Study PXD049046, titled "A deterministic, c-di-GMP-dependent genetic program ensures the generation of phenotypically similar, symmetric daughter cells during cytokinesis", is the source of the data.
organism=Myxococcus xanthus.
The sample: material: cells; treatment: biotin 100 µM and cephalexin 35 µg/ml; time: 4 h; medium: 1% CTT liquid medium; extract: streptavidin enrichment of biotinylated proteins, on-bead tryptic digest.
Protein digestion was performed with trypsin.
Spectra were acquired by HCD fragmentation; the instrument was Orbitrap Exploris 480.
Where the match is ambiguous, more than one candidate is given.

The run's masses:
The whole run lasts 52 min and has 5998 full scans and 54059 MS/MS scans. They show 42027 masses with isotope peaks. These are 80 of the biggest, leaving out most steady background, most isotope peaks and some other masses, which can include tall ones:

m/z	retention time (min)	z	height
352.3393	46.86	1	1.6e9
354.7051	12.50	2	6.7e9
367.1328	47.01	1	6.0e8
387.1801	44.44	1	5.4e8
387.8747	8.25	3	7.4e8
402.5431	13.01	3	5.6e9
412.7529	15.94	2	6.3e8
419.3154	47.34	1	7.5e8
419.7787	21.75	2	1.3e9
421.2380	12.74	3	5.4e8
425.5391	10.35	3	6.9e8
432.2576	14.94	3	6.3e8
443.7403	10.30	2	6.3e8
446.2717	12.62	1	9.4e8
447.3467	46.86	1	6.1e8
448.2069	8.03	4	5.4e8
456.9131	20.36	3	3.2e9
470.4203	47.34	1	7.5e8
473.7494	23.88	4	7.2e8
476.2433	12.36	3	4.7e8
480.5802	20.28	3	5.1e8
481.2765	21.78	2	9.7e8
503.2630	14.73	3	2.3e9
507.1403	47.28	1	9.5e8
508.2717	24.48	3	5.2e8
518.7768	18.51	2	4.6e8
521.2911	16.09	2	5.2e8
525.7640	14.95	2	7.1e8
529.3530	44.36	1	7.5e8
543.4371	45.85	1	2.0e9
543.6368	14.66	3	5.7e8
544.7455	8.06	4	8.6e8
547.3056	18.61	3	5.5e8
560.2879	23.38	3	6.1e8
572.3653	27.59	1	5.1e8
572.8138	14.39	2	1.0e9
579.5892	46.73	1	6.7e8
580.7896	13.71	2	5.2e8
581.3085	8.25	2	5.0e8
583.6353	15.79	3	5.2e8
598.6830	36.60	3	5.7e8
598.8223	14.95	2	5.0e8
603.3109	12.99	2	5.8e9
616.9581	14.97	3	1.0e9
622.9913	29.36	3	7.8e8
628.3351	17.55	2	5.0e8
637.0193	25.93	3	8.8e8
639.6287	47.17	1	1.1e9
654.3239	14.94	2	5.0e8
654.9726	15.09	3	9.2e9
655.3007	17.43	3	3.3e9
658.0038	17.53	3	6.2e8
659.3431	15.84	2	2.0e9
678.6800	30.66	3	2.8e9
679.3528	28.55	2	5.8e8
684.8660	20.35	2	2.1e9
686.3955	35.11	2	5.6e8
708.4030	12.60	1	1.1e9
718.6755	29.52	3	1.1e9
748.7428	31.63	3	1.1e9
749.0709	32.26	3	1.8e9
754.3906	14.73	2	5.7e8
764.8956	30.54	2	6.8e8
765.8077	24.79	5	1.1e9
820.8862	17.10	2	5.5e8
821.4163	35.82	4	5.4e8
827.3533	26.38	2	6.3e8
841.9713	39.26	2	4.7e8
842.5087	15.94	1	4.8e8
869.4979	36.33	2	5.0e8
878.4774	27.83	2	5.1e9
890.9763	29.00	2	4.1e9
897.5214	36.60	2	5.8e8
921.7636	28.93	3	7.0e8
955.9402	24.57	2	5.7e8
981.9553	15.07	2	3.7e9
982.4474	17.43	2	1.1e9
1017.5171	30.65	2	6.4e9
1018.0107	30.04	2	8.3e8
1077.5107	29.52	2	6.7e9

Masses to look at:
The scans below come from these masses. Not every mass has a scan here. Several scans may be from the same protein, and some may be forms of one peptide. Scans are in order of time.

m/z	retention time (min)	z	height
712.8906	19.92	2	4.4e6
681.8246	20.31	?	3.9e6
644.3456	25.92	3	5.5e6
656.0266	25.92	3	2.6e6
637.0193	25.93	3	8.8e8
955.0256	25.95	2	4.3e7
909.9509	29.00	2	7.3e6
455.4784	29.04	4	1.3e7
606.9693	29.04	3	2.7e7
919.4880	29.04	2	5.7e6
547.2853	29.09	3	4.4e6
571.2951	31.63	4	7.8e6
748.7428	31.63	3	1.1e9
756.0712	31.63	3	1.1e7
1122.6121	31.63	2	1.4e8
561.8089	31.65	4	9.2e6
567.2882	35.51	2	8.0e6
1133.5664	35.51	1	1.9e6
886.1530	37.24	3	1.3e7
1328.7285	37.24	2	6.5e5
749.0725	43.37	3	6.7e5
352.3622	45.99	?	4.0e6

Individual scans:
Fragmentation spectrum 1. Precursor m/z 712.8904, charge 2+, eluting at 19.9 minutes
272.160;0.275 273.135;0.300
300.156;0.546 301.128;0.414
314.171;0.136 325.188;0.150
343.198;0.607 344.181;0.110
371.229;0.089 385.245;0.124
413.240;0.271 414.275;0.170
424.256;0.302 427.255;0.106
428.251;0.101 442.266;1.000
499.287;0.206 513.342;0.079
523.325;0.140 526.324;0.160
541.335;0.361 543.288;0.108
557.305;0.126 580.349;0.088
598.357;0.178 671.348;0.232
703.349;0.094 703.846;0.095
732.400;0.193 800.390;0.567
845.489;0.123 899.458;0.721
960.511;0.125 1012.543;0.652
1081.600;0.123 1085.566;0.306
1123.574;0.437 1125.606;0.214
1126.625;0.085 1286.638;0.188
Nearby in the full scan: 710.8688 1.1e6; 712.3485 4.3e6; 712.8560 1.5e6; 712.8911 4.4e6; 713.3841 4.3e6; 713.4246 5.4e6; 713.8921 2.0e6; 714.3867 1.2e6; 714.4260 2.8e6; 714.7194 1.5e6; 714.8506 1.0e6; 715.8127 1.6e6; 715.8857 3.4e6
Best match: VAEILVENGRPVE (prob. 0.99)
Protein: Biotin carboxyl carrier protein of acetyl-CoA carboxylase (accB, Q1D0B8)
Marked peaks:
272.160;0.275(a3) 273.135;0.300(n/a)
300.156;0.546(b3) 301.128;0.414(n/a)
314.171;0.136(internal-AEI) 325.188;0.150(n/a)
343.198;0.607(n/a) 344.181;0.110(y3)
371.229;0.089(n/a) 385.245;0.124(a4)
413.240;0.271(b4) 414.275;0.170(n/a)
424.256;0.302(n/a) 427.255;0.106(internal-AEIL)
428.251;0.101(n/a) 442.266;1.000(n/a)
499.287;0.206(n/a) 513.342;0.079(n/a)
523.325;0.140(n/a) 526.324;0.160(b5)
541.335;0.361(n/a) 543.288;0.108(n/a)
557.305;0.126(y5) 580.349;0.088(n/a)
598.357;0.178(n/a) 671.348;0.232(y6)
703.349;0.094(n/a) 703.846;0.095(n/a)
732.400;0.193(n/a) 800.390;0.567(y7)
845.489;0.123(n/a) 899.458;0.721(y8)
960.511;0.125(n/a) 1012.543;0.652(y9)
1081.600;0.123(b10) 1085.566;0.306(n/a)
1123.574;0.437(n/a) 1125.606;0.214(n/a)
1126.625;0.085(n/a) 1286.638;0.188(n/a)

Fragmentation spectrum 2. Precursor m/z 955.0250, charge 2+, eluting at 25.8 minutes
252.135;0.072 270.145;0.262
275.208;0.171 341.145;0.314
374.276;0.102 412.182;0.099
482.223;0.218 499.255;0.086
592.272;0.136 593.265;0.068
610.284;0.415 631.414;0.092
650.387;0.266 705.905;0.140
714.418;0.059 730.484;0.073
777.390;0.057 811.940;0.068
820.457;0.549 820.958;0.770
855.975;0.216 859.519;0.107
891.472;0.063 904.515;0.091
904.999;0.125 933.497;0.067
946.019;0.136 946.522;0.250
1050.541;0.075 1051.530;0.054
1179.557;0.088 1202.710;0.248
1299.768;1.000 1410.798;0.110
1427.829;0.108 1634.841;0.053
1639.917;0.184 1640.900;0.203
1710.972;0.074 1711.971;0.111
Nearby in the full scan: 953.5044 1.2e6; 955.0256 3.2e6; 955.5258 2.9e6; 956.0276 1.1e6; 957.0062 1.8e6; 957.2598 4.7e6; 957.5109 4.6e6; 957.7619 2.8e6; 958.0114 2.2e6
Best match: TPAPDQPPFVEVGSIVKK (prob. 0.99)
Protein: Biotin carboxyl carrier protein of acetyl-CoA carboxylase (accB, Q1D0B8)
Marked peaks:
252.135;0.072(b3-H2O) 270.145;0.262(b3)
275.208;0.171(y2) 341.145;0.314(internal-PDQ)
374.276;0.102(y3) 412.182;0.099(internal-APDQ)
482.223;0.218(b5) 499.255;0.086(n/a)
592.272;0.136(b6-H2O) 593.265;0.068(n/a)
610.284;0.415(b6) 631.414;0.092(y6)
650.387;0.266(y12²⁺) 705.905;0.140(y13-NH3²⁺)
714.418;0.059(y13²⁺) 730.484;0.073(y7)
777.390;0.057(n/a) 811.940;0.068(y15-NH3²⁺)
820.457;0.549(y15²⁺) 820.958;0.770(y15²⁺+i)
855.975;0.216(y16²⁺) 859.519;0.107(y8)
891.472;0.063(n/a) 904.515;0.091(n/a)
904.999;0.125(n/a) 933.497;0.067(n/a)
946.019;0.136(precursor-H2O²⁺) 946.522;0.250(precursor-NH3²⁺)
1050.541;0.075(n/a) 1051.530;0.054(n/a)
1179.557;0.088(b11) 1202.710;0.248(y11)
1299.768;1.000(y12) 1410.798;0.110(y13-NH3)
1427.829;0.108(y13) 1634.841;0.053(b16)
1639.917;0.184(y15) 1640.900;0.203(n/a)
1710.972;0.074(n/a) 1711.971;0.111(n/a)

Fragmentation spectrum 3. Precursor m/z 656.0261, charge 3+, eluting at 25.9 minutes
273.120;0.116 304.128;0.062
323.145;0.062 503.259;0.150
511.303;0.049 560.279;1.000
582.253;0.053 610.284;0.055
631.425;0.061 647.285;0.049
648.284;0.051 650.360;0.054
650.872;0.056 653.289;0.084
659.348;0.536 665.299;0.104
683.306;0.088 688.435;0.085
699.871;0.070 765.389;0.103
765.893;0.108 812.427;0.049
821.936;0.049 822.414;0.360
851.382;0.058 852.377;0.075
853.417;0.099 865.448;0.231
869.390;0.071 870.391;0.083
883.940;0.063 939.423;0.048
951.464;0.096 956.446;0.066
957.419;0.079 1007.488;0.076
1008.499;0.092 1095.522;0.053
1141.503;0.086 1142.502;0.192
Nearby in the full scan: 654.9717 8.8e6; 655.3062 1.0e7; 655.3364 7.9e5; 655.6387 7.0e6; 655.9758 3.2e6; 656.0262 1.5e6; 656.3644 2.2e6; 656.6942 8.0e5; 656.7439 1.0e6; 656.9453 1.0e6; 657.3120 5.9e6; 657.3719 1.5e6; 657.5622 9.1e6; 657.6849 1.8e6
Best match: TPAPDQPPFVEVGSIVK(+57.02)K (prob. 0.30)
Protein: Biotin carboxyl carrier protein of acetyl-CoA carboxylase (accB, Q1D0B8), if the peptide is right
Marked peaks:
273.120;0.116(n/a) 304.128;0.062(n/a)
323.145;0.062(n/a) 503.259;0.150(n/a)
511.303;0.049(n/a) 560.279;1.000(n/a)
582.253;0.053(n/a) 610.284;0.055(b6)
631.425;0.061(y5) 647.285;0.049(n/a)
648.284;0.051(n/a) 650.360;0.054(precursor-NH3³⁺)
650.872;0.056(n/a) 653.289;0.084(n/a)
659.348;0.536(n/a) 665.299;0.104(n/a)
683.306;0.088(n/a) 688.435;0.085(y6)
699.871;0.070(n/a) 765.389;0.103(n/a)
765.893;0.108(n/a) 812.427;0.049(n/a)
821.936;0.049(n/a) 822.414;0.360(n/a)
851.382;0.058(n/a) 852.377;0.075(n/a)
853.417;0.099(n/a) 865.448;0.231(n/a)
869.390;0.071(n/a) 870.391;0.083(n/a)
883.940;0.063(n/a) 939.423;0.048(n/a)
951.464;0.096(b9) 956.446;0.066(n/a)
957.419;0.079(n/a) 1007.488;0.076(n/a)
1008.499;0.092(n/a) 1095.522;0.053(n/a)
1141.503;0.086(n/a) 1142.502;0.192(n/a)

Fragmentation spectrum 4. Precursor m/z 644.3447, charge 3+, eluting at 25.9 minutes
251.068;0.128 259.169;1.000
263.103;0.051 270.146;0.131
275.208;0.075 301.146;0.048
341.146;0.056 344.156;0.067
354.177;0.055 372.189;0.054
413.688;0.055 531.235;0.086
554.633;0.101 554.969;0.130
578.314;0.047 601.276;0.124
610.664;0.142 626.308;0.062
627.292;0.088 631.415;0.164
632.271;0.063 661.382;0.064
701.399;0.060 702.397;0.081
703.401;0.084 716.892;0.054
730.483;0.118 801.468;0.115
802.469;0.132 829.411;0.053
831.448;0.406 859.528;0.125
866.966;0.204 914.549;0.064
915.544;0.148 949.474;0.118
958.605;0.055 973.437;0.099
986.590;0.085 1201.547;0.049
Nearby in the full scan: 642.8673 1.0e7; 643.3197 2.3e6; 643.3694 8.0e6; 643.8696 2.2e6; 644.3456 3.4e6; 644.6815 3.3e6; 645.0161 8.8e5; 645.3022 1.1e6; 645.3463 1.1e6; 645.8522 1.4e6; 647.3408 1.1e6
Best match: TPAPDQPPFVEVGSIVKK with a sodium ion in place of a proton (+21.982 Da) (unlocalised) (prob. 0.40)
Protein: Biotin carboxyl carrier protein of acetyl-CoA carboxylase (accB, Q1D0B8), if the peptide is right
Marked peaks:
251.068;0.128(n/a) 259.169;1.000(n/a)
263.103;0.051(n/a) 270.146;0.131(b3)
275.208;0.075(y2) 301.146;0.048(n/a)
341.146;0.056(n/a) 344.156;0.067(n/a)
354.177;0.055(n/a) 372.189;0.054(n/a)
413.688;0.055(n/a) 531.235;0.086(n/a)
554.633;0.101(y15³⁺) 554.969;0.130(y15³⁺+i)
578.314;0.047(y16³⁺) 601.276;0.124(n/a)
610.664;0.142(y17³⁺) 626.308;0.062(n/a)
627.292;0.088(n/a) 631.415;0.164(y6)
632.271;0.063(b6) 661.382;0.064(n/a)
701.399;0.060(n/a) 702.397;0.081(n/a)
703.401;0.084(n/a) 716.892;0.054(n/a)
730.483;0.118(y7) 801.468;0.115(n/a)
802.469;0.132(n/a) 829.411;0.053(n/a)
831.448;0.406(y15²⁺) 859.528;0.125(y8)
866.966;0.204(y16²⁺) 914.549;0.064(n/a)
915.544;0.148(n/a) 949.474;0.118(n/a)
958.605;0.055(y9) 973.437;0.099(b9)
986.590;0.085(n/a) 1201.547;0.049(b11)

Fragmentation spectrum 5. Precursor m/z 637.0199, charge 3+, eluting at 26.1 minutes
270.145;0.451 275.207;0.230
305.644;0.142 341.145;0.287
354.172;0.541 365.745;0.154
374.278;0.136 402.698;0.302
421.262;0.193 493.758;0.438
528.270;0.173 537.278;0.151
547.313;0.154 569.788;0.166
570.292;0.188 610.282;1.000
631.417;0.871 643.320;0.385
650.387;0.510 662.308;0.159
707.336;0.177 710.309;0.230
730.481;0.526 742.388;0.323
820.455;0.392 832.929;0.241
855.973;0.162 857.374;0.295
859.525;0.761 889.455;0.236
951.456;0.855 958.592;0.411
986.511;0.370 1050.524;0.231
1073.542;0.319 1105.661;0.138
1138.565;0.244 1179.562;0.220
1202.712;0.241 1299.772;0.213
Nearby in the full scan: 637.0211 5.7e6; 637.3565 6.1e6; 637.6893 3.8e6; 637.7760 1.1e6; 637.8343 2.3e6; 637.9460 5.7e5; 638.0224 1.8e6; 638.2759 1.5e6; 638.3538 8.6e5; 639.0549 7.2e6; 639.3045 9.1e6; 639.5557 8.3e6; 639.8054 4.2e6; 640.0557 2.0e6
The same neutral mass as scan 2, in a different charge state and at about the same time. Shared peaks include that scan's y6, y7, y8, y11, y12, y12²⁺, y15²⁺ and y16²⁺.
Best match: TPAPDQPPFVEVGSIVKK (prob. 0.90); else PTAPDQPPFVEVGSIVKK (prob. 0.05)
The order of two neighbouring residues is in doubt.
Protein: Biotin carboxyl carrier protein of acetyl-CoA carboxylase (accB, Q1D0B8)
Marked peaks (top candidate):
270.145;0.451(b3) 275.207;0.230(y2)
305.644;0.142(n/a) 341.145;0.287(internal-PDQ)
354.172;0.541(n/a) 365.745;0.154(y7²⁺)
374.278;0.136(y3) 402.698;0.302(n/a)
421.262;0.193(y8-H2O²⁺) 493.758;0.438(n/a)
528.270;0.173(n/a) 537.278;0.151(n/a)
547.313;0.154(n/a) 569.788;0.166(n/a)
570.292;0.188(internal-PPFVE) 610.282;1.000(b6)
631.417;0.871(y6) 643.320;0.385(n/a)
650.387;0.510(y12²⁺) 662.308;0.159(n/a)
707.336;0.177(b7) 710.309;0.230(n/a)
730.481;0.526(y7) 742.388;0.323(n/a)
820.455;0.392(y15²⁺) 832.929;0.241(n/a)
855.973;0.162(y16²⁺) 857.374;0.295(n/a)
859.525;0.761(y8) 889.455;0.236(n/a)
951.456;0.855(b9) 958.592;0.411(y9)
986.511;0.370(n/a) 1050.524;0.231(b10)
1073.542;0.319(n/a) 1105.661;0.138(y10)
1138.565;0.244(n/a) 1179.562;0.220(b11)
1202.712;0.241(y11) 1299.772;0.213(y12)

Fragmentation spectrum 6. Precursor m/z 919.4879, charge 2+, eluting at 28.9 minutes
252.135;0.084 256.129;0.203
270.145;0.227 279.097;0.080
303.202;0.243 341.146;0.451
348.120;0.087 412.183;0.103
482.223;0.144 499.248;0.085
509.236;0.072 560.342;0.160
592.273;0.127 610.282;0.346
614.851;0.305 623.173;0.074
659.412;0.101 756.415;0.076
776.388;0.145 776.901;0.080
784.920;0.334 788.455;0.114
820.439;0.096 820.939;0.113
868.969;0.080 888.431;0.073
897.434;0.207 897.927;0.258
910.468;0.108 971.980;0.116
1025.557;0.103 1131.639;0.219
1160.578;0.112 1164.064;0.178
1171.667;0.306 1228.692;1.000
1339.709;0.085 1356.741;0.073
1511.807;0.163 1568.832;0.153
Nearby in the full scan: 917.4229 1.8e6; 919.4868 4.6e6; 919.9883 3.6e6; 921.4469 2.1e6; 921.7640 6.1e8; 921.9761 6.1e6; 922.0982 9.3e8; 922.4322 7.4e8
Best match: not identified

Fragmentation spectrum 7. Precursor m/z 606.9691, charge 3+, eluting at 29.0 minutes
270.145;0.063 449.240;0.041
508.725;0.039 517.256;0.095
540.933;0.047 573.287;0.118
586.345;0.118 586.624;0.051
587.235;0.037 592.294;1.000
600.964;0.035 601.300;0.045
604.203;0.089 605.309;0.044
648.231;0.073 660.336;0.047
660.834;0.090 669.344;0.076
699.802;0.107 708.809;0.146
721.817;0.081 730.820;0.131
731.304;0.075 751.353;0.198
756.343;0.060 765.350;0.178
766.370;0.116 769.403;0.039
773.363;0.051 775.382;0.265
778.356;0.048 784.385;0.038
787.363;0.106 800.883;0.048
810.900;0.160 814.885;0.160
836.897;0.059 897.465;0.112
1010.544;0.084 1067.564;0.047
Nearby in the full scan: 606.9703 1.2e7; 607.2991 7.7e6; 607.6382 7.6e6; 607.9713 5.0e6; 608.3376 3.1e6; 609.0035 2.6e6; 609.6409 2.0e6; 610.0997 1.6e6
Best match: TPAPDQPPFVEVGSIVK and a calcium ion in place of two protons (+37.947 Da), position not fixed by the fragments (prob. 0.35)
Protein: Biotin carboxyl carrier protein of acetyl-CoA carboxylase (accB, Q1D0B8), if the peptide is right
Marked peaks:
270.145;0.063(b3) 449.240;0.041(n/a)
508.725;0.039(n/a) 517.256;0.095(y14³⁺)
540.933;0.047(y15³⁺) 573.287;0.118(y16³⁺)
586.345;0.118(y11²⁺) 586.624;0.051(n/a)
587.235;0.037(n/a) 592.294;1.000(n/a)
600.964;0.035(precursor-H2O³⁺) 601.300;0.045(precursor-NH3³⁺)
604.203;0.089(n/a) 605.309;0.044(n/a)
648.231;0.073(b6) 660.336;0.047(n/a)
660.834;0.090(n/a) 669.344;0.076(n/a)
699.802;0.107(n/a) 708.809;0.146(n/a)
721.817;0.081(n/a) 730.820;0.131(n/a)
731.304;0.075(n/a) 751.353;0.198(n/a)
756.343;0.060(n/a) 765.350;0.178(n/a)
766.370;0.116(y14-H2O²⁺) 769.403;0.039(n/a)
773.363;0.051(n/a) 775.382;0.265(y14²⁺)
778.356;0.048(n/a) 784.385;0.038(n/a)
787.363;0.106(n/a) 800.883;0.048(n/a)
810.900;0.160(y15²⁺) 814.885;0.160(n/a)
836.897;0.059(n/a) 897.465;0.112(n/a)
1010.544;0.084(n/a) 1067.564;0.047(n/a)

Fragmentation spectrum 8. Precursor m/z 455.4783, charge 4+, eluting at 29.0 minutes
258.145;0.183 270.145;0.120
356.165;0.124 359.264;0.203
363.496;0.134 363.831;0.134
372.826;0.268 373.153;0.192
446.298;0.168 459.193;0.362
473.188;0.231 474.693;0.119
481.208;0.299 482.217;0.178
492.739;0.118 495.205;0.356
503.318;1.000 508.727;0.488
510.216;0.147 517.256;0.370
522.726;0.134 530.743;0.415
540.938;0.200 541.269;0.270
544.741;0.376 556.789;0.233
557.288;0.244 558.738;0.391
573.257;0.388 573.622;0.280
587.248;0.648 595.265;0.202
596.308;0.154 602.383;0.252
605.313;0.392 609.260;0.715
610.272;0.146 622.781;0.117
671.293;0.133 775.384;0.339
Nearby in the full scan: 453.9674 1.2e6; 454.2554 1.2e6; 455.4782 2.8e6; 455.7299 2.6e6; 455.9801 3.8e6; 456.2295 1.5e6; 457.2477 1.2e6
Relative to scan 2, the neutral mass is about 90.15 Da lighter. Shared peaks include that scan's b3, b5 and b6. Shifted by that mass, divided by the ion's charge: that scan's y12²⁺ to 605.313 (y11²⁺ here), y15²⁺ to 775.384 (y14²⁺ here).
Best match: TPAPDQPPFVEVGSIVK with a calcium ion in place of two protons (+37.947 Da) (unlocalised) (prob. 0.90)
Protein: Biotin carboxyl carrier protein of acetyl-CoA carboxylase (accB, Q1D0B8)
Marked peaks:
258.145;0.183(internal-GSI) 270.145;0.120(b3)
356.165;0.124(n/a) 359.264;0.203(y3)
363.496;0.134(n/a) 363.831;0.134(n/a)
372.826;0.268(n/a) 373.153;0.192(n/a)
446.298;0.168(y4) 459.193;0.362(n/a)
473.188;0.231(n/a) 474.693;0.119(n/a)
481.208;0.299(n/a) 482.217;0.178(b5)
492.739;0.118(n/a) 495.205;0.356(n/a)
503.318;1.000(y5) 508.727;0.488(n/a)
510.216;0.147(n/a) 517.256;0.370(n/a)
522.726;0.134(n/a) 530.743;0.415(n/a)
540.938;0.200(n/a) 541.269;0.270(n/a)
544.741;0.376(n/a) 556.789;0.233(y10²⁺)
557.288;0.244(y10²⁺+i) 558.738;0.391(n/a)
573.257;0.388(n/a) 573.622;0.280(n/a)
587.248;0.648(n/a) 595.265;0.202(n/a)
596.308;0.154(y11-H2O²⁺) 602.383;0.252(y6)
605.313;0.392(y11²⁺) 609.260;0.715(n/a)
610.272;0.146(b6) 622.781;0.117(n/a)
671.293;0.133(n/a) 775.384;0.339(y14²⁺)

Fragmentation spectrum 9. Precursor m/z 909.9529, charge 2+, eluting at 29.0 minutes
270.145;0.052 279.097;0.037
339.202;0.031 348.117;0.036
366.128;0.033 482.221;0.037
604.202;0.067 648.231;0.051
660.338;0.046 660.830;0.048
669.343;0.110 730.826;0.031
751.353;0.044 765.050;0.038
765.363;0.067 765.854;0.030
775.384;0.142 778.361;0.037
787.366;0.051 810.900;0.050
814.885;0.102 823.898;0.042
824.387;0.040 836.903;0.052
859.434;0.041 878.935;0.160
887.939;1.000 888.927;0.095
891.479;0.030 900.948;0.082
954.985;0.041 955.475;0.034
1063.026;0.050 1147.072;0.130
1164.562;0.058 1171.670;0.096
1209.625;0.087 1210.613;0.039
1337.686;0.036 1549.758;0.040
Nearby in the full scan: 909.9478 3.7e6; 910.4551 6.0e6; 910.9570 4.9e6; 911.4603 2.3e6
Best match: TPAPDQPPFVEVGSIVK, carrying a calcium ion in place of two protons (+37.947 Da) at an undetermined site (prob. 0.40)
Protein: Biotin carboxyl carrier protein of acetyl-CoA carboxylase (accB, Q1D0B8), if the peptide is right
Marked peaks:
270.145;0.052(b3) 279.097;0.037(n/a)
339.202;0.031(n/a) 348.117;0.036(n/a)
366.128;0.033(n/a) 482.221;0.037(b5)
604.202;0.067(n/a) 648.231;0.051(n/a)
660.338;0.046(y12-H2O²⁺) 660.830;0.048(y12-NH3²⁺)
669.343;0.110(y12²⁺) 730.826;0.031(n/a)
751.353;0.044(n/a) 765.050;0.038(n/a)
765.363;0.067(n/a) 765.854;0.030(n/a)
775.384;0.142(y14²⁺) 778.361;0.037(n/a)
787.366;0.051(b8-NH3) 810.900;0.050(y15²⁺)
814.885;0.102(n/a) 823.898;0.042(n/a)
824.387;0.040(n/a) 836.903;0.052(n/a)
859.434;0.041(y16²⁺) 878.935;0.160(n/a)
887.939;1.000(n/a) 888.927;0.095(n/a)
891.479;0.030(n/a) 900.948;0.082(precursor-H2O²⁺)
954.985;0.041(n/a) 955.475;0.034(n/a)
1063.026;0.050(n/a) 1147.072;0.130(n/a)
1164.562;0.058(n/a) 1171.670;0.096(n/a)
1209.625;0.087(y11) 1210.613;0.039(n/a)
1337.686;0.036(y12) 1549.758;0.040(y14)

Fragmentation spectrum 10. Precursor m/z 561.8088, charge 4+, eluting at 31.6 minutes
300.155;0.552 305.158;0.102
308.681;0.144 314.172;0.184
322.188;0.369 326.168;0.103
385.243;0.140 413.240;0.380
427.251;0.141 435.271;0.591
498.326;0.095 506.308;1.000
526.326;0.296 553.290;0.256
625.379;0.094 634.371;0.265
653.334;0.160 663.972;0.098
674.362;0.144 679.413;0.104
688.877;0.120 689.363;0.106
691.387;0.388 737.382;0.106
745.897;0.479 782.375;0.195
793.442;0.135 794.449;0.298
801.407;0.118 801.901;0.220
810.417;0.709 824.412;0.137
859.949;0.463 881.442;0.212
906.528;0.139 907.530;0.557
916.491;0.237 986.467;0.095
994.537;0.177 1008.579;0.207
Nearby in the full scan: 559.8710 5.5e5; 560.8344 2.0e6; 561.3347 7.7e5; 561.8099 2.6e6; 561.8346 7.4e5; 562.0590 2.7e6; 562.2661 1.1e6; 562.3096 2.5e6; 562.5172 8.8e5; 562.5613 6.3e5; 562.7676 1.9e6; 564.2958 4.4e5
Against scan 1, this peptide measures about 819.44 Da heavier. Recurring here: that scan's b3, b4 and b5.
Best match: VAEILVENGRPVEFGQALFR (prob. 0.99)
Protein: Biotin carboxyl carrier protein of acetyl-CoA carboxylase (accB, Q1D0B8)
Marked peaks:
300.155;0.552(b3) 305.158;0.102(y2-NH3)
308.681;0.144(n/a) 314.172;0.184(internal-AEI)
322.188;0.369(y2) 326.168;0.103(n/a)
385.243;0.140(a4) 413.240;0.380(b4)
427.251;0.141(n/a) 435.271;0.591(y3)
498.326;0.095(a5) 506.308;1.000(y4)
526.326;0.296(b5) 553.290;0.256(n/a)
625.379;0.094(n/a) 634.371;0.265(y5)
653.334;0.160(n/a) 663.972;0.098(n/a)
674.362;0.144(y6-NH3) 679.413;0.104(n/a)
688.877;0.120(y12²⁺) 689.363;0.106(n/a)
691.387;0.388(y6) 737.382;0.106(y13-NH3²⁺)
745.897;0.479(y13²⁺) 782.375;0.195(n/a)
793.442;0.135(n/a) 794.449;0.298(n/a)
801.407;0.118(y14-H2O²⁺) 801.901;0.220(y14-NH3²⁺)
810.417;0.709(y14²⁺) 824.412;0.137(n/a)
859.949;0.463(y15²⁺) 881.442;0.212(n/a)
906.528;0.139(n/a) 907.530;0.557(n/a)
916.491;0.237(y16²⁺) 986.467;0.095(n/a)
994.537;0.177(n/a) 1008.579;0.207(n/a)

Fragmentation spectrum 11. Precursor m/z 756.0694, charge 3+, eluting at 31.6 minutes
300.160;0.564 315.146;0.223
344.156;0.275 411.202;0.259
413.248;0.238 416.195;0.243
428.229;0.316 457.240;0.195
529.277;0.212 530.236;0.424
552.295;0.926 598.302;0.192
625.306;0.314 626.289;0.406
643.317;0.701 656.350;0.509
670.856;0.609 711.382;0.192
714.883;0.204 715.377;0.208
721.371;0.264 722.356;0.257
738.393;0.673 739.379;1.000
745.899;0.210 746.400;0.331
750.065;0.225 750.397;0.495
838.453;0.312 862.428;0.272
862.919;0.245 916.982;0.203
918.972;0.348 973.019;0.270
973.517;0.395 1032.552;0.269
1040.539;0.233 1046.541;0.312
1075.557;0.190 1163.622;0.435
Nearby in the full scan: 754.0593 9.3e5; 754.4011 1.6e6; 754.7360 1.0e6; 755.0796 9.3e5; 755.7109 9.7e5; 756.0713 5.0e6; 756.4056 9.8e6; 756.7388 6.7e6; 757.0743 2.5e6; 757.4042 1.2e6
Best match: VAEILVENGRPVEFGQALFR with a sodium ion in place of a proton (+21.982 Da) (unlocalised) (prob. 0.30)
Protein: Biotin carboxyl carrier protein of acetyl-CoA carboxylase (accB, Q1D0B8), if the peptide is right
Marked peaks:
300.160;0.564(b3) 315.146;0.223(n/a)
344.156;0.275(n/a) 411.202;0.259(n/a)
413.248;0.238(n/a) 416.195;0.243(n/a)
428.229;0.316(n/a) 457.240;0.195(n/a)
529.277;0.212(n/a) 530.236;0.424(n/a)
552.295;0.926(b10²⁺) 598.302;0.192(n/a)
625.306;0.314(n/a) 626.289;0.406(n/a)
643.317;0.701(n/a) 656.350;0.509(n/a)
670.856;0.609(n/a) 711.382;0.192(n/a)
714.883;0.204(b13²⁺) 715.377;0.208(n/a)
721.371;0.264(n/a) 722.356;0.257(n/a)
738.393;0.673(n/a) 739.379;1.000(n/a)
745.899;0.210(y13²⁺) 746.400;0.331(y13²⁺+i)
750.065;0.225(precursor-H2O³⁺) 750.397;0.495(precursor-NH3³⁺)
838.453;0.312(y7) 862.428;0.272(y15-NH3²⁺)
862.919;0.245(n/a) 916.982;0.203(n/a)
918.972;0.348(y16-NH3²⁺) 973.019;0.270(b18²⁺)
973.517;0.395(b18²⁺+i) 1032.552;0.269(n/a)
1040.539;0.233(n/a) 1046.541;0.312(b19²⁺)
1075.557;0.190(y19-NH3²⁺) 1163.622;0.435(y10)

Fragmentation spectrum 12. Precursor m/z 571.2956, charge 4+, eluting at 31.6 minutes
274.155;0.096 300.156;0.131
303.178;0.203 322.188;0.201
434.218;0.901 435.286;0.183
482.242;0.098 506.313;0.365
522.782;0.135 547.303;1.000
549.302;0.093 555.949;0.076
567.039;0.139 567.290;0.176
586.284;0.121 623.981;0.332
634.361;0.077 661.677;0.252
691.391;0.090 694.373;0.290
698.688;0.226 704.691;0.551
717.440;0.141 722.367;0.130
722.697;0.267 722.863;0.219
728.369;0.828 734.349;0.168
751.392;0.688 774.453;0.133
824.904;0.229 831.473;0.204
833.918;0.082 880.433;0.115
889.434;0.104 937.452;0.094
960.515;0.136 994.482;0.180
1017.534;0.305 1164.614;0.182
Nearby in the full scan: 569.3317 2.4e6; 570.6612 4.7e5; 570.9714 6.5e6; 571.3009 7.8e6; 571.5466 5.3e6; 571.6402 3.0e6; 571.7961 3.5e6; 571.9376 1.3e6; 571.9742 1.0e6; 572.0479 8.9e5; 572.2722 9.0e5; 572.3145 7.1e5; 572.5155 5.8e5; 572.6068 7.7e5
Relative to scan 10, the neutral mass is about 37.95 Da heavier. Shared peaks include scan 10's b3, y2, y4 and y6.
Best match: VAEILVENGRPVEFGQALFR plus a calcium ion in place of two protons (+37.947 Da), site not determined (prob. 0.90)
Protein: Biotin carboxyl carrier protein of acetyl-CoA carboxylase (accB, Q1D0B8)
Marked peaks:
274.155;0.096(n/a) 300.156;0.131(b3)
303.178;0.203(n/a) 322.188;0.201(y2)
434.218;0.901(n/a) 435.286;0.183(n/a)
482.242;0.098(n/a) 506.313;0.365(y4)
522.782;0.135(n/a) 547.303;1.000(n/a)
549.302;0.093(n/a) 555.949;0.076(n/a)
567.039;0.139(precursor-NH3⁴⁺) 567.290;0.176(precursor-NH3⁴⁺+i)
586.284;0.121(y15³⁺) 623.981;0.332(y16³⁺)
634.361;0.077(n/a) 661.677;0.252(y17³⁺)
691.391;0.090(y6) 694.373;0.290(n/a)
698.688;0.226(n/a) 704.691;0.551(y18³⁺)
717.440;0.141(n/a) 722.367;0.130(n/a)
722.697;0.267(n/a) 722.863;0.219(b13²⁺)
728.369;0.828(y19³⁺) 734.349;0.168(n/a)
751.392;0.688(n/a) 774.453;0.133(n/a)
824.904;0.229(b15²⁺) 831.473;0.204(n/a)
833.918;0.082(n/a) 880.433;0.115(n/a)
889.434;0.104(n/a) 937.452;0.094(n/a)
960.515;0.136(n/a) 994.482;0.180(n/a)
1017.534;0.305(n/a) 1164.614;0.182(n/a)

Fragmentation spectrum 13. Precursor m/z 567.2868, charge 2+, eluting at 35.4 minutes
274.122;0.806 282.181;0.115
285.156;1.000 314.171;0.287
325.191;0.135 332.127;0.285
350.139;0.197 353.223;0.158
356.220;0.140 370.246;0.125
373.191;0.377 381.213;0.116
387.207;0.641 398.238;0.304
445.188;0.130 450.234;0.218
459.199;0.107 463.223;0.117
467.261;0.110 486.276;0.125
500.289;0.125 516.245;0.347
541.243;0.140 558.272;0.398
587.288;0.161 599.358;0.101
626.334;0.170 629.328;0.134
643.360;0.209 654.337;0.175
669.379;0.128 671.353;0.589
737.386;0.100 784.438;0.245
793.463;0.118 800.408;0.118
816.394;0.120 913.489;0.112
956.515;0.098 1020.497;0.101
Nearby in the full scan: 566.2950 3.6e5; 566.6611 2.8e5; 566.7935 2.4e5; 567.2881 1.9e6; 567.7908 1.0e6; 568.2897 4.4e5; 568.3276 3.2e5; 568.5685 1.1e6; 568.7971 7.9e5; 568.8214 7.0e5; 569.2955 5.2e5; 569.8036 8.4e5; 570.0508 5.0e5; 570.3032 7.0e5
Best match: GQVLC(+57.02)IIEAM (prob. 0.99)
Protein: Biotin carboxyl carrier protein of acetyl-CoA carboxylase (accB, Q1D0B8)
Marked peaks:
274.122;0.806(internal-LC(+57.02)) 282.181;0.115(n/a)
285.156;1.000(b3) 314.171;0.287(internal-IEA)
325.191;0.135(n/a) 332.127;0.285(y3-H2O)
350.139;0.197(y3) 353.223;0.158(n/a)
356.220;0.140(internal-IIE) 370.246;0.125(a4)
373.191;0.377(internal-VLC(+57.02)) 381.213;0.116(b4-NH3)
387.207;0.641(internal-LC(+57.02)I) 398.238;0.304(b4)
445.188;0.130(n/a) 450.234;0.218(n/a)
459.199;0.107(n/a) 463.223;0.117(y4)
467.261;0.110(n/a) 486.276;0.125(internal-VLC(+57.02)I)
500.289;0.125(internal-LC(+57.02)II) 516.245;0.347(n/a)
541.243;0.140(b5-NH3) 558.272;0.398(b5)
587.288;0.161(n/a) 599.358;0.101(n/a)
626.334;0.170(n/a) 629.328;0.134(n/a)
643.360;0.209(a6) 654.337;0.175(n/a)
669.379;0.128(n/a) 671.353;0.589(b6)
737.386;0.100(n/a) 784.438;0.245(b7)
793.463;0.118(n/a) 800.408;0.118(n/a)
816.394;0.120(n/a) 913.489;0.112(b8)
956.515;0.098(n/a) 1020.497;0.101(n/a)

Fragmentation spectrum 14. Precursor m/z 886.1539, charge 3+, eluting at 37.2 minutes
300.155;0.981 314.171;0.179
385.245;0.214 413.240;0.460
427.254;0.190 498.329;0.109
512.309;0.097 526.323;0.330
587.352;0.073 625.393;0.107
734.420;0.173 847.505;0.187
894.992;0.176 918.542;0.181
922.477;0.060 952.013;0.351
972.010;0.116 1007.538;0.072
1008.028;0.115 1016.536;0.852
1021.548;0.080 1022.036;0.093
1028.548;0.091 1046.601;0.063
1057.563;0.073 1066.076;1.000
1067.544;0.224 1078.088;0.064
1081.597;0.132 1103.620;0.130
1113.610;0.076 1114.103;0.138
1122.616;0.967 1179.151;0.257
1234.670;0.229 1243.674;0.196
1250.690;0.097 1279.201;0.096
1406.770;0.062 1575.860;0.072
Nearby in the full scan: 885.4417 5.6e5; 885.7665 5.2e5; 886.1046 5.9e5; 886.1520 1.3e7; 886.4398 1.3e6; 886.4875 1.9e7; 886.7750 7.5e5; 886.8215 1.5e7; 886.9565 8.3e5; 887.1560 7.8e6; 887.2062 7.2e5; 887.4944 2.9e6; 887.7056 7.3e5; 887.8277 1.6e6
Relative to scan 10, the neutral mass is about 412.23 Da heavier. The peaks in common include that scan's b3, b4 and b5. Shifted by that mass: scan 10's y2 to 734.420 (y6 here), y3 to 847.505 (y7 here), y4 to 918.542 (y8 here), y5 to 1046.601 (y9 here), y6 to 1103.620 (y10 here).
Best match: VAEILVENGRPVEFGQALFRIEVA (prob. 0.99)
Protein: Biotin carboxyl carrier protein of acetyl-CoA carboxylase (accB, Q1D0B8)
Marked peaks:
300.155;0.981(b3) 314.171;0.179(internal-AEI)
385.245;0.214(a4) 413.240;0.460(b4)
427.254;0.190(internal-AEIL) 498.329;0.109(a5)
512.309;0.097(n/a) 526.323;0.330(b5)
587.352;0.073(y5) 625.393;0.107(b6)
734.420;0.173(y6) 847.505;0.187(y7)
894.992;0.176(y16²⁺) 918.542;0.181(y8)
922.477;0.060(n/a) 952.013;0.351(y17²⁺)
972.010;0.116(n/a) 1007.538;0.072(y18-H2O²⁺)
1008.028;0.115(y18-NH3²⁺) 1016.536;0.852(y18²⁺)
1021.548;0.080(n/a) 1022.036;0.093(n/a)
1028.548;0.091(n/a) 1046.601;0.063(y9)
1057.563;0.073(y19-NH3²⁺) 1066.076;1.000(y19²⁺)
1067.544;0.224(n/a) 1078.088;0.064(n/a)
1081.597;0.132(b10) 1103.620;0.130(y10)
1113.610;0.076(b20²⁺) 1114.103;0.138(y20-NH3²⁺)
1122.616;0.967(y20²⁺) 1179.151;0.257(y21²⁺)
1234.670;0.229(b22²⁺) 1243.674;0.196(y22²⁺)
1250.690;0.097(y11) 1279.201;0.096(y23²⁺)
1406.770;0.062(b13) 1575.860;0.072(y14)

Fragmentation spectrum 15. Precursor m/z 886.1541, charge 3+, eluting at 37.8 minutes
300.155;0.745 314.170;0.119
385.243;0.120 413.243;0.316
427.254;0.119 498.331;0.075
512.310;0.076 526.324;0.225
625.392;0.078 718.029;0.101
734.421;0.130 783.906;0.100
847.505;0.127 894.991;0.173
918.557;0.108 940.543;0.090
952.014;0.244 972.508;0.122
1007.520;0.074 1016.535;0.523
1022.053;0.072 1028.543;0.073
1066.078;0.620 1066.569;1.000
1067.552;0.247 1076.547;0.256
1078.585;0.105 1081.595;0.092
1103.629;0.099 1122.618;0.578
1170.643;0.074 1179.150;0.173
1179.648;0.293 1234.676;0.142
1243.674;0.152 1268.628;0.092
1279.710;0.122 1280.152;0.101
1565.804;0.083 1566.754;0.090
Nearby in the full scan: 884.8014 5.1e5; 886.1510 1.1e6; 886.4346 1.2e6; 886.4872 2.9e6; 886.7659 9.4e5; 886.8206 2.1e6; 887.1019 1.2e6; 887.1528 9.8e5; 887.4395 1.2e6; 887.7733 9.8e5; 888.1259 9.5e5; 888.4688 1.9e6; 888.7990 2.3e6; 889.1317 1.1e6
The same precursor as scan 14. Shared peaks include scan 14's y10, y16²⁺, y17²⁺, y18²⁺, y19²⁺, y20²⁺, y21²⁺ and y22²⁺.
Best match: VAEILVENGRPVEFGQALFRIEVA (prob. 0.99)
Protein: Biotin carboxyl carrier protein of acetyl-CoA carboxylase (accB, Q1D0B8)
Marked peaks:
300.155;0.745(b3) 314.170;0.119(internal-AEI)
385.243;0.120(a4) 413.243;0.316(b4)
427.254;0.119(internal-AEIL) 498.331;0.075(a5)
512.310;0.076(n/a) 526.324;0.225(b5)
625.392;0.078(b6) 718.029;0.101(n/a)
734.421;0.130(y6) 783.906;0.100(n/a)
847.505;0.127(y7) 894.991;0.173(y16²⁺)
918.557;0.108(n/a) 940.543;0.090(n/a)
952.014;0.244(y17²⁺) 972.508;0.122(n/a)
1007.520;0.074(y18-H2O²⁺) 1016.535;0.523(y18²⁺)
1022.053;0.072(n/a) 1028.543;0.073(n/a)
1066.078;0.620(y19²⁺) 1066.569;1.000(n/a)
1067.552;0.247(n/a) 1076.547;0.256(n/a)
1078.585;0.105(n/a) 1081.595;0.092(b10)
1103.629;0.099(y10) 1122.618;0.578(y20²⁺)
1170.643;0.074(y21-NH3²⁺) 1179.150;0.173(y21²⁺)
1179.648;0.293(y21²⁺+i) 1234.676;0.142(b22²⁺)
1243.674;0.152(y22²⁺) 1268.628;0.092(n/a)
1279.710;0.122(n/a) 1280.152;0.101(n/a)
1565.804;0.083(n/a) 1566.754;0.090(n/a)

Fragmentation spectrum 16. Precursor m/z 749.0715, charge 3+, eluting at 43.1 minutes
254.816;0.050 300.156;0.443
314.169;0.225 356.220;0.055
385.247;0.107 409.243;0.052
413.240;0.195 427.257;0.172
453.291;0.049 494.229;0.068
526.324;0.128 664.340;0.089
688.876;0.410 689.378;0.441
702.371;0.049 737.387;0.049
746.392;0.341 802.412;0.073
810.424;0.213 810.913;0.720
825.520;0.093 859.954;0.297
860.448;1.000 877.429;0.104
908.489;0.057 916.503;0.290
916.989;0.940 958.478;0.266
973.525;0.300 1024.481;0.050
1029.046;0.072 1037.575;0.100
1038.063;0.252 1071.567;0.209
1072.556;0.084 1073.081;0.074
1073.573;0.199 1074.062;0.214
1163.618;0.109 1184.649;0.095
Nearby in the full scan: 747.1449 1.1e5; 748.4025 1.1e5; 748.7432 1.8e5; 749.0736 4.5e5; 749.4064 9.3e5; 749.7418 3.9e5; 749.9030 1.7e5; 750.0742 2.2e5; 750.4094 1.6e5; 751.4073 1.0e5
Best match: VAEILVEN(+0.98)GRPVEFGQALFR (prob. 0.40)
Protein: Biotin carboxyl carrier protein of acetyl-CoA carboxylase (accB, Q1D0B8), if the peptide is right
Marked peaks:
254.816;0.050(n/a) 300.156;0.443(b3)
314.169;0.225(internal-AEI) 356.220;0.055(internal-EIL)
385.247;0.107(a4) 409.243;0.052(n/a)
413.240;0.195(b4) 427.257;0.172(internal-AEIL)
453.291;0.049(n/a) 494.229;0.068(n/a)
526.324;0.128(b5) 664.340;0.089(n/a)
688.876;0.410(y12²⁺) 689.378;0.441(y12²⁺+i)
702.371;0.049(n/a) 737.387;0.049(y13-H2O²⁺)
746.392;0.341(y13²⁺) 802.412;0.073(n/a)
810.424;0.213(n/a) 810.913;0.720(y14²⁺)
825.520;0.093(n/a) 859.954;0.297(n/a)
860.448;1.000(y15²⁺) 877.429;0.104(n/a)
908.489;0.057(n/a) 916.503;0.290(n/a)
916.989;0.940(y16²⁺) 958.478;0.266(n/a)
973.525;0.300(y17²⁺) 1024.481;0.050(n/a)
1029.046;0.072(y18-H2O²⁺) 1037.575;0.100(n/a)
1038.063;0.252(y18²⁺) 1071.567;0.209(n/a)
1072.556;0.084(n/a) 1073.081;0.074(n/a)
1073.573;0.199(y19²⁺) 1074.062;0.214(n/a)
1163.618;0.109(y10) 1184.649;0.095(n/a)

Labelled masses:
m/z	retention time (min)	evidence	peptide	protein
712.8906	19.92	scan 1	VAEILVENGRPVE	accB
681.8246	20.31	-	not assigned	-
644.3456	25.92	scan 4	TPAPDQPPFVEVGSIVKK and a sodium ion in place of a proton (+21.982 Da), position not fixed by the fragments (only a guess)	accB, if the peptide is right
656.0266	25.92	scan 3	TPAPDQPPFVEVGSIVK(+57.02)K (only a guess)	accB, if the peptide is right
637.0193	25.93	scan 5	TPAPDQPPFVEVGSIVKK	accB
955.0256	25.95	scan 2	TPAPDQPPFVEVGSIVKK	accB
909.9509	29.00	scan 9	TPAPDQPPFVEVGSIVK plus a calcium ion in place of two protons (+37.947 Da), site not determined (only a guess)	accB, if the peptide is right
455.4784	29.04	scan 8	TPAPDQPPFVEVGSIVK with a calcium ion in place of two protons (+37.947 Da) (unlocalised)	accB
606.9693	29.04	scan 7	TPAPDQPPFVEVGSIVK with a calcium ion in place of two protons (+37.947 Da); the site is not settled (only a guess)	accB, if the peptide is right
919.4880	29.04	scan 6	not assigned	-
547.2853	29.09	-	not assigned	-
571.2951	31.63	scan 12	VAEILVENGRPVEFGQALFR with a calcium ion in place of two protons (+37.947 Da); the site is not settled	accB
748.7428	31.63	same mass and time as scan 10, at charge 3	VAEILVENGRPVEFGQALFR	accB
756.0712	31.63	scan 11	VAEILVENGRPVEFGQALFR with a sodium ion in place of a proton (+21.982 Da); the site is not settled (only a guess)	accB, if the peptide is right
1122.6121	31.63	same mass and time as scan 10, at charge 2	VAEILVENGRPVEFGQALFR	accB
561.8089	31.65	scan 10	VAEILVENGRPVEFGQALFR	accB
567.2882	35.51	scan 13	GQVLC(+57.02)IIEAM	accB
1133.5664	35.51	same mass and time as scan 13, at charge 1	GQVLC(+57.02)IIEAM	accB
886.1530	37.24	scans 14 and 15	VAEILVENGRPVEFGQALFRIEVA	accB
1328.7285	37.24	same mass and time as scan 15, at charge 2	VAEILVENGRPVEFGQALFRIEVA	accB
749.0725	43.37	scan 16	VAEILVEN(+0.98)GRPVEFGQALFR (only a guess)	accB, if the peptide is right
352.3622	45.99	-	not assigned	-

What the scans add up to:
- Scans 1, 2, 5, 8, 10, 12, 13, 14 and 15: 6 peptides of Biotin carboxyl carrier protein of acetyl-CoA carboxylase (accB, Q1D0B8). These scans cover residues 135-162 and 176-199 of its 199 residues. Scans 3, 4, 7, 9, 11 and 16 may belong here too.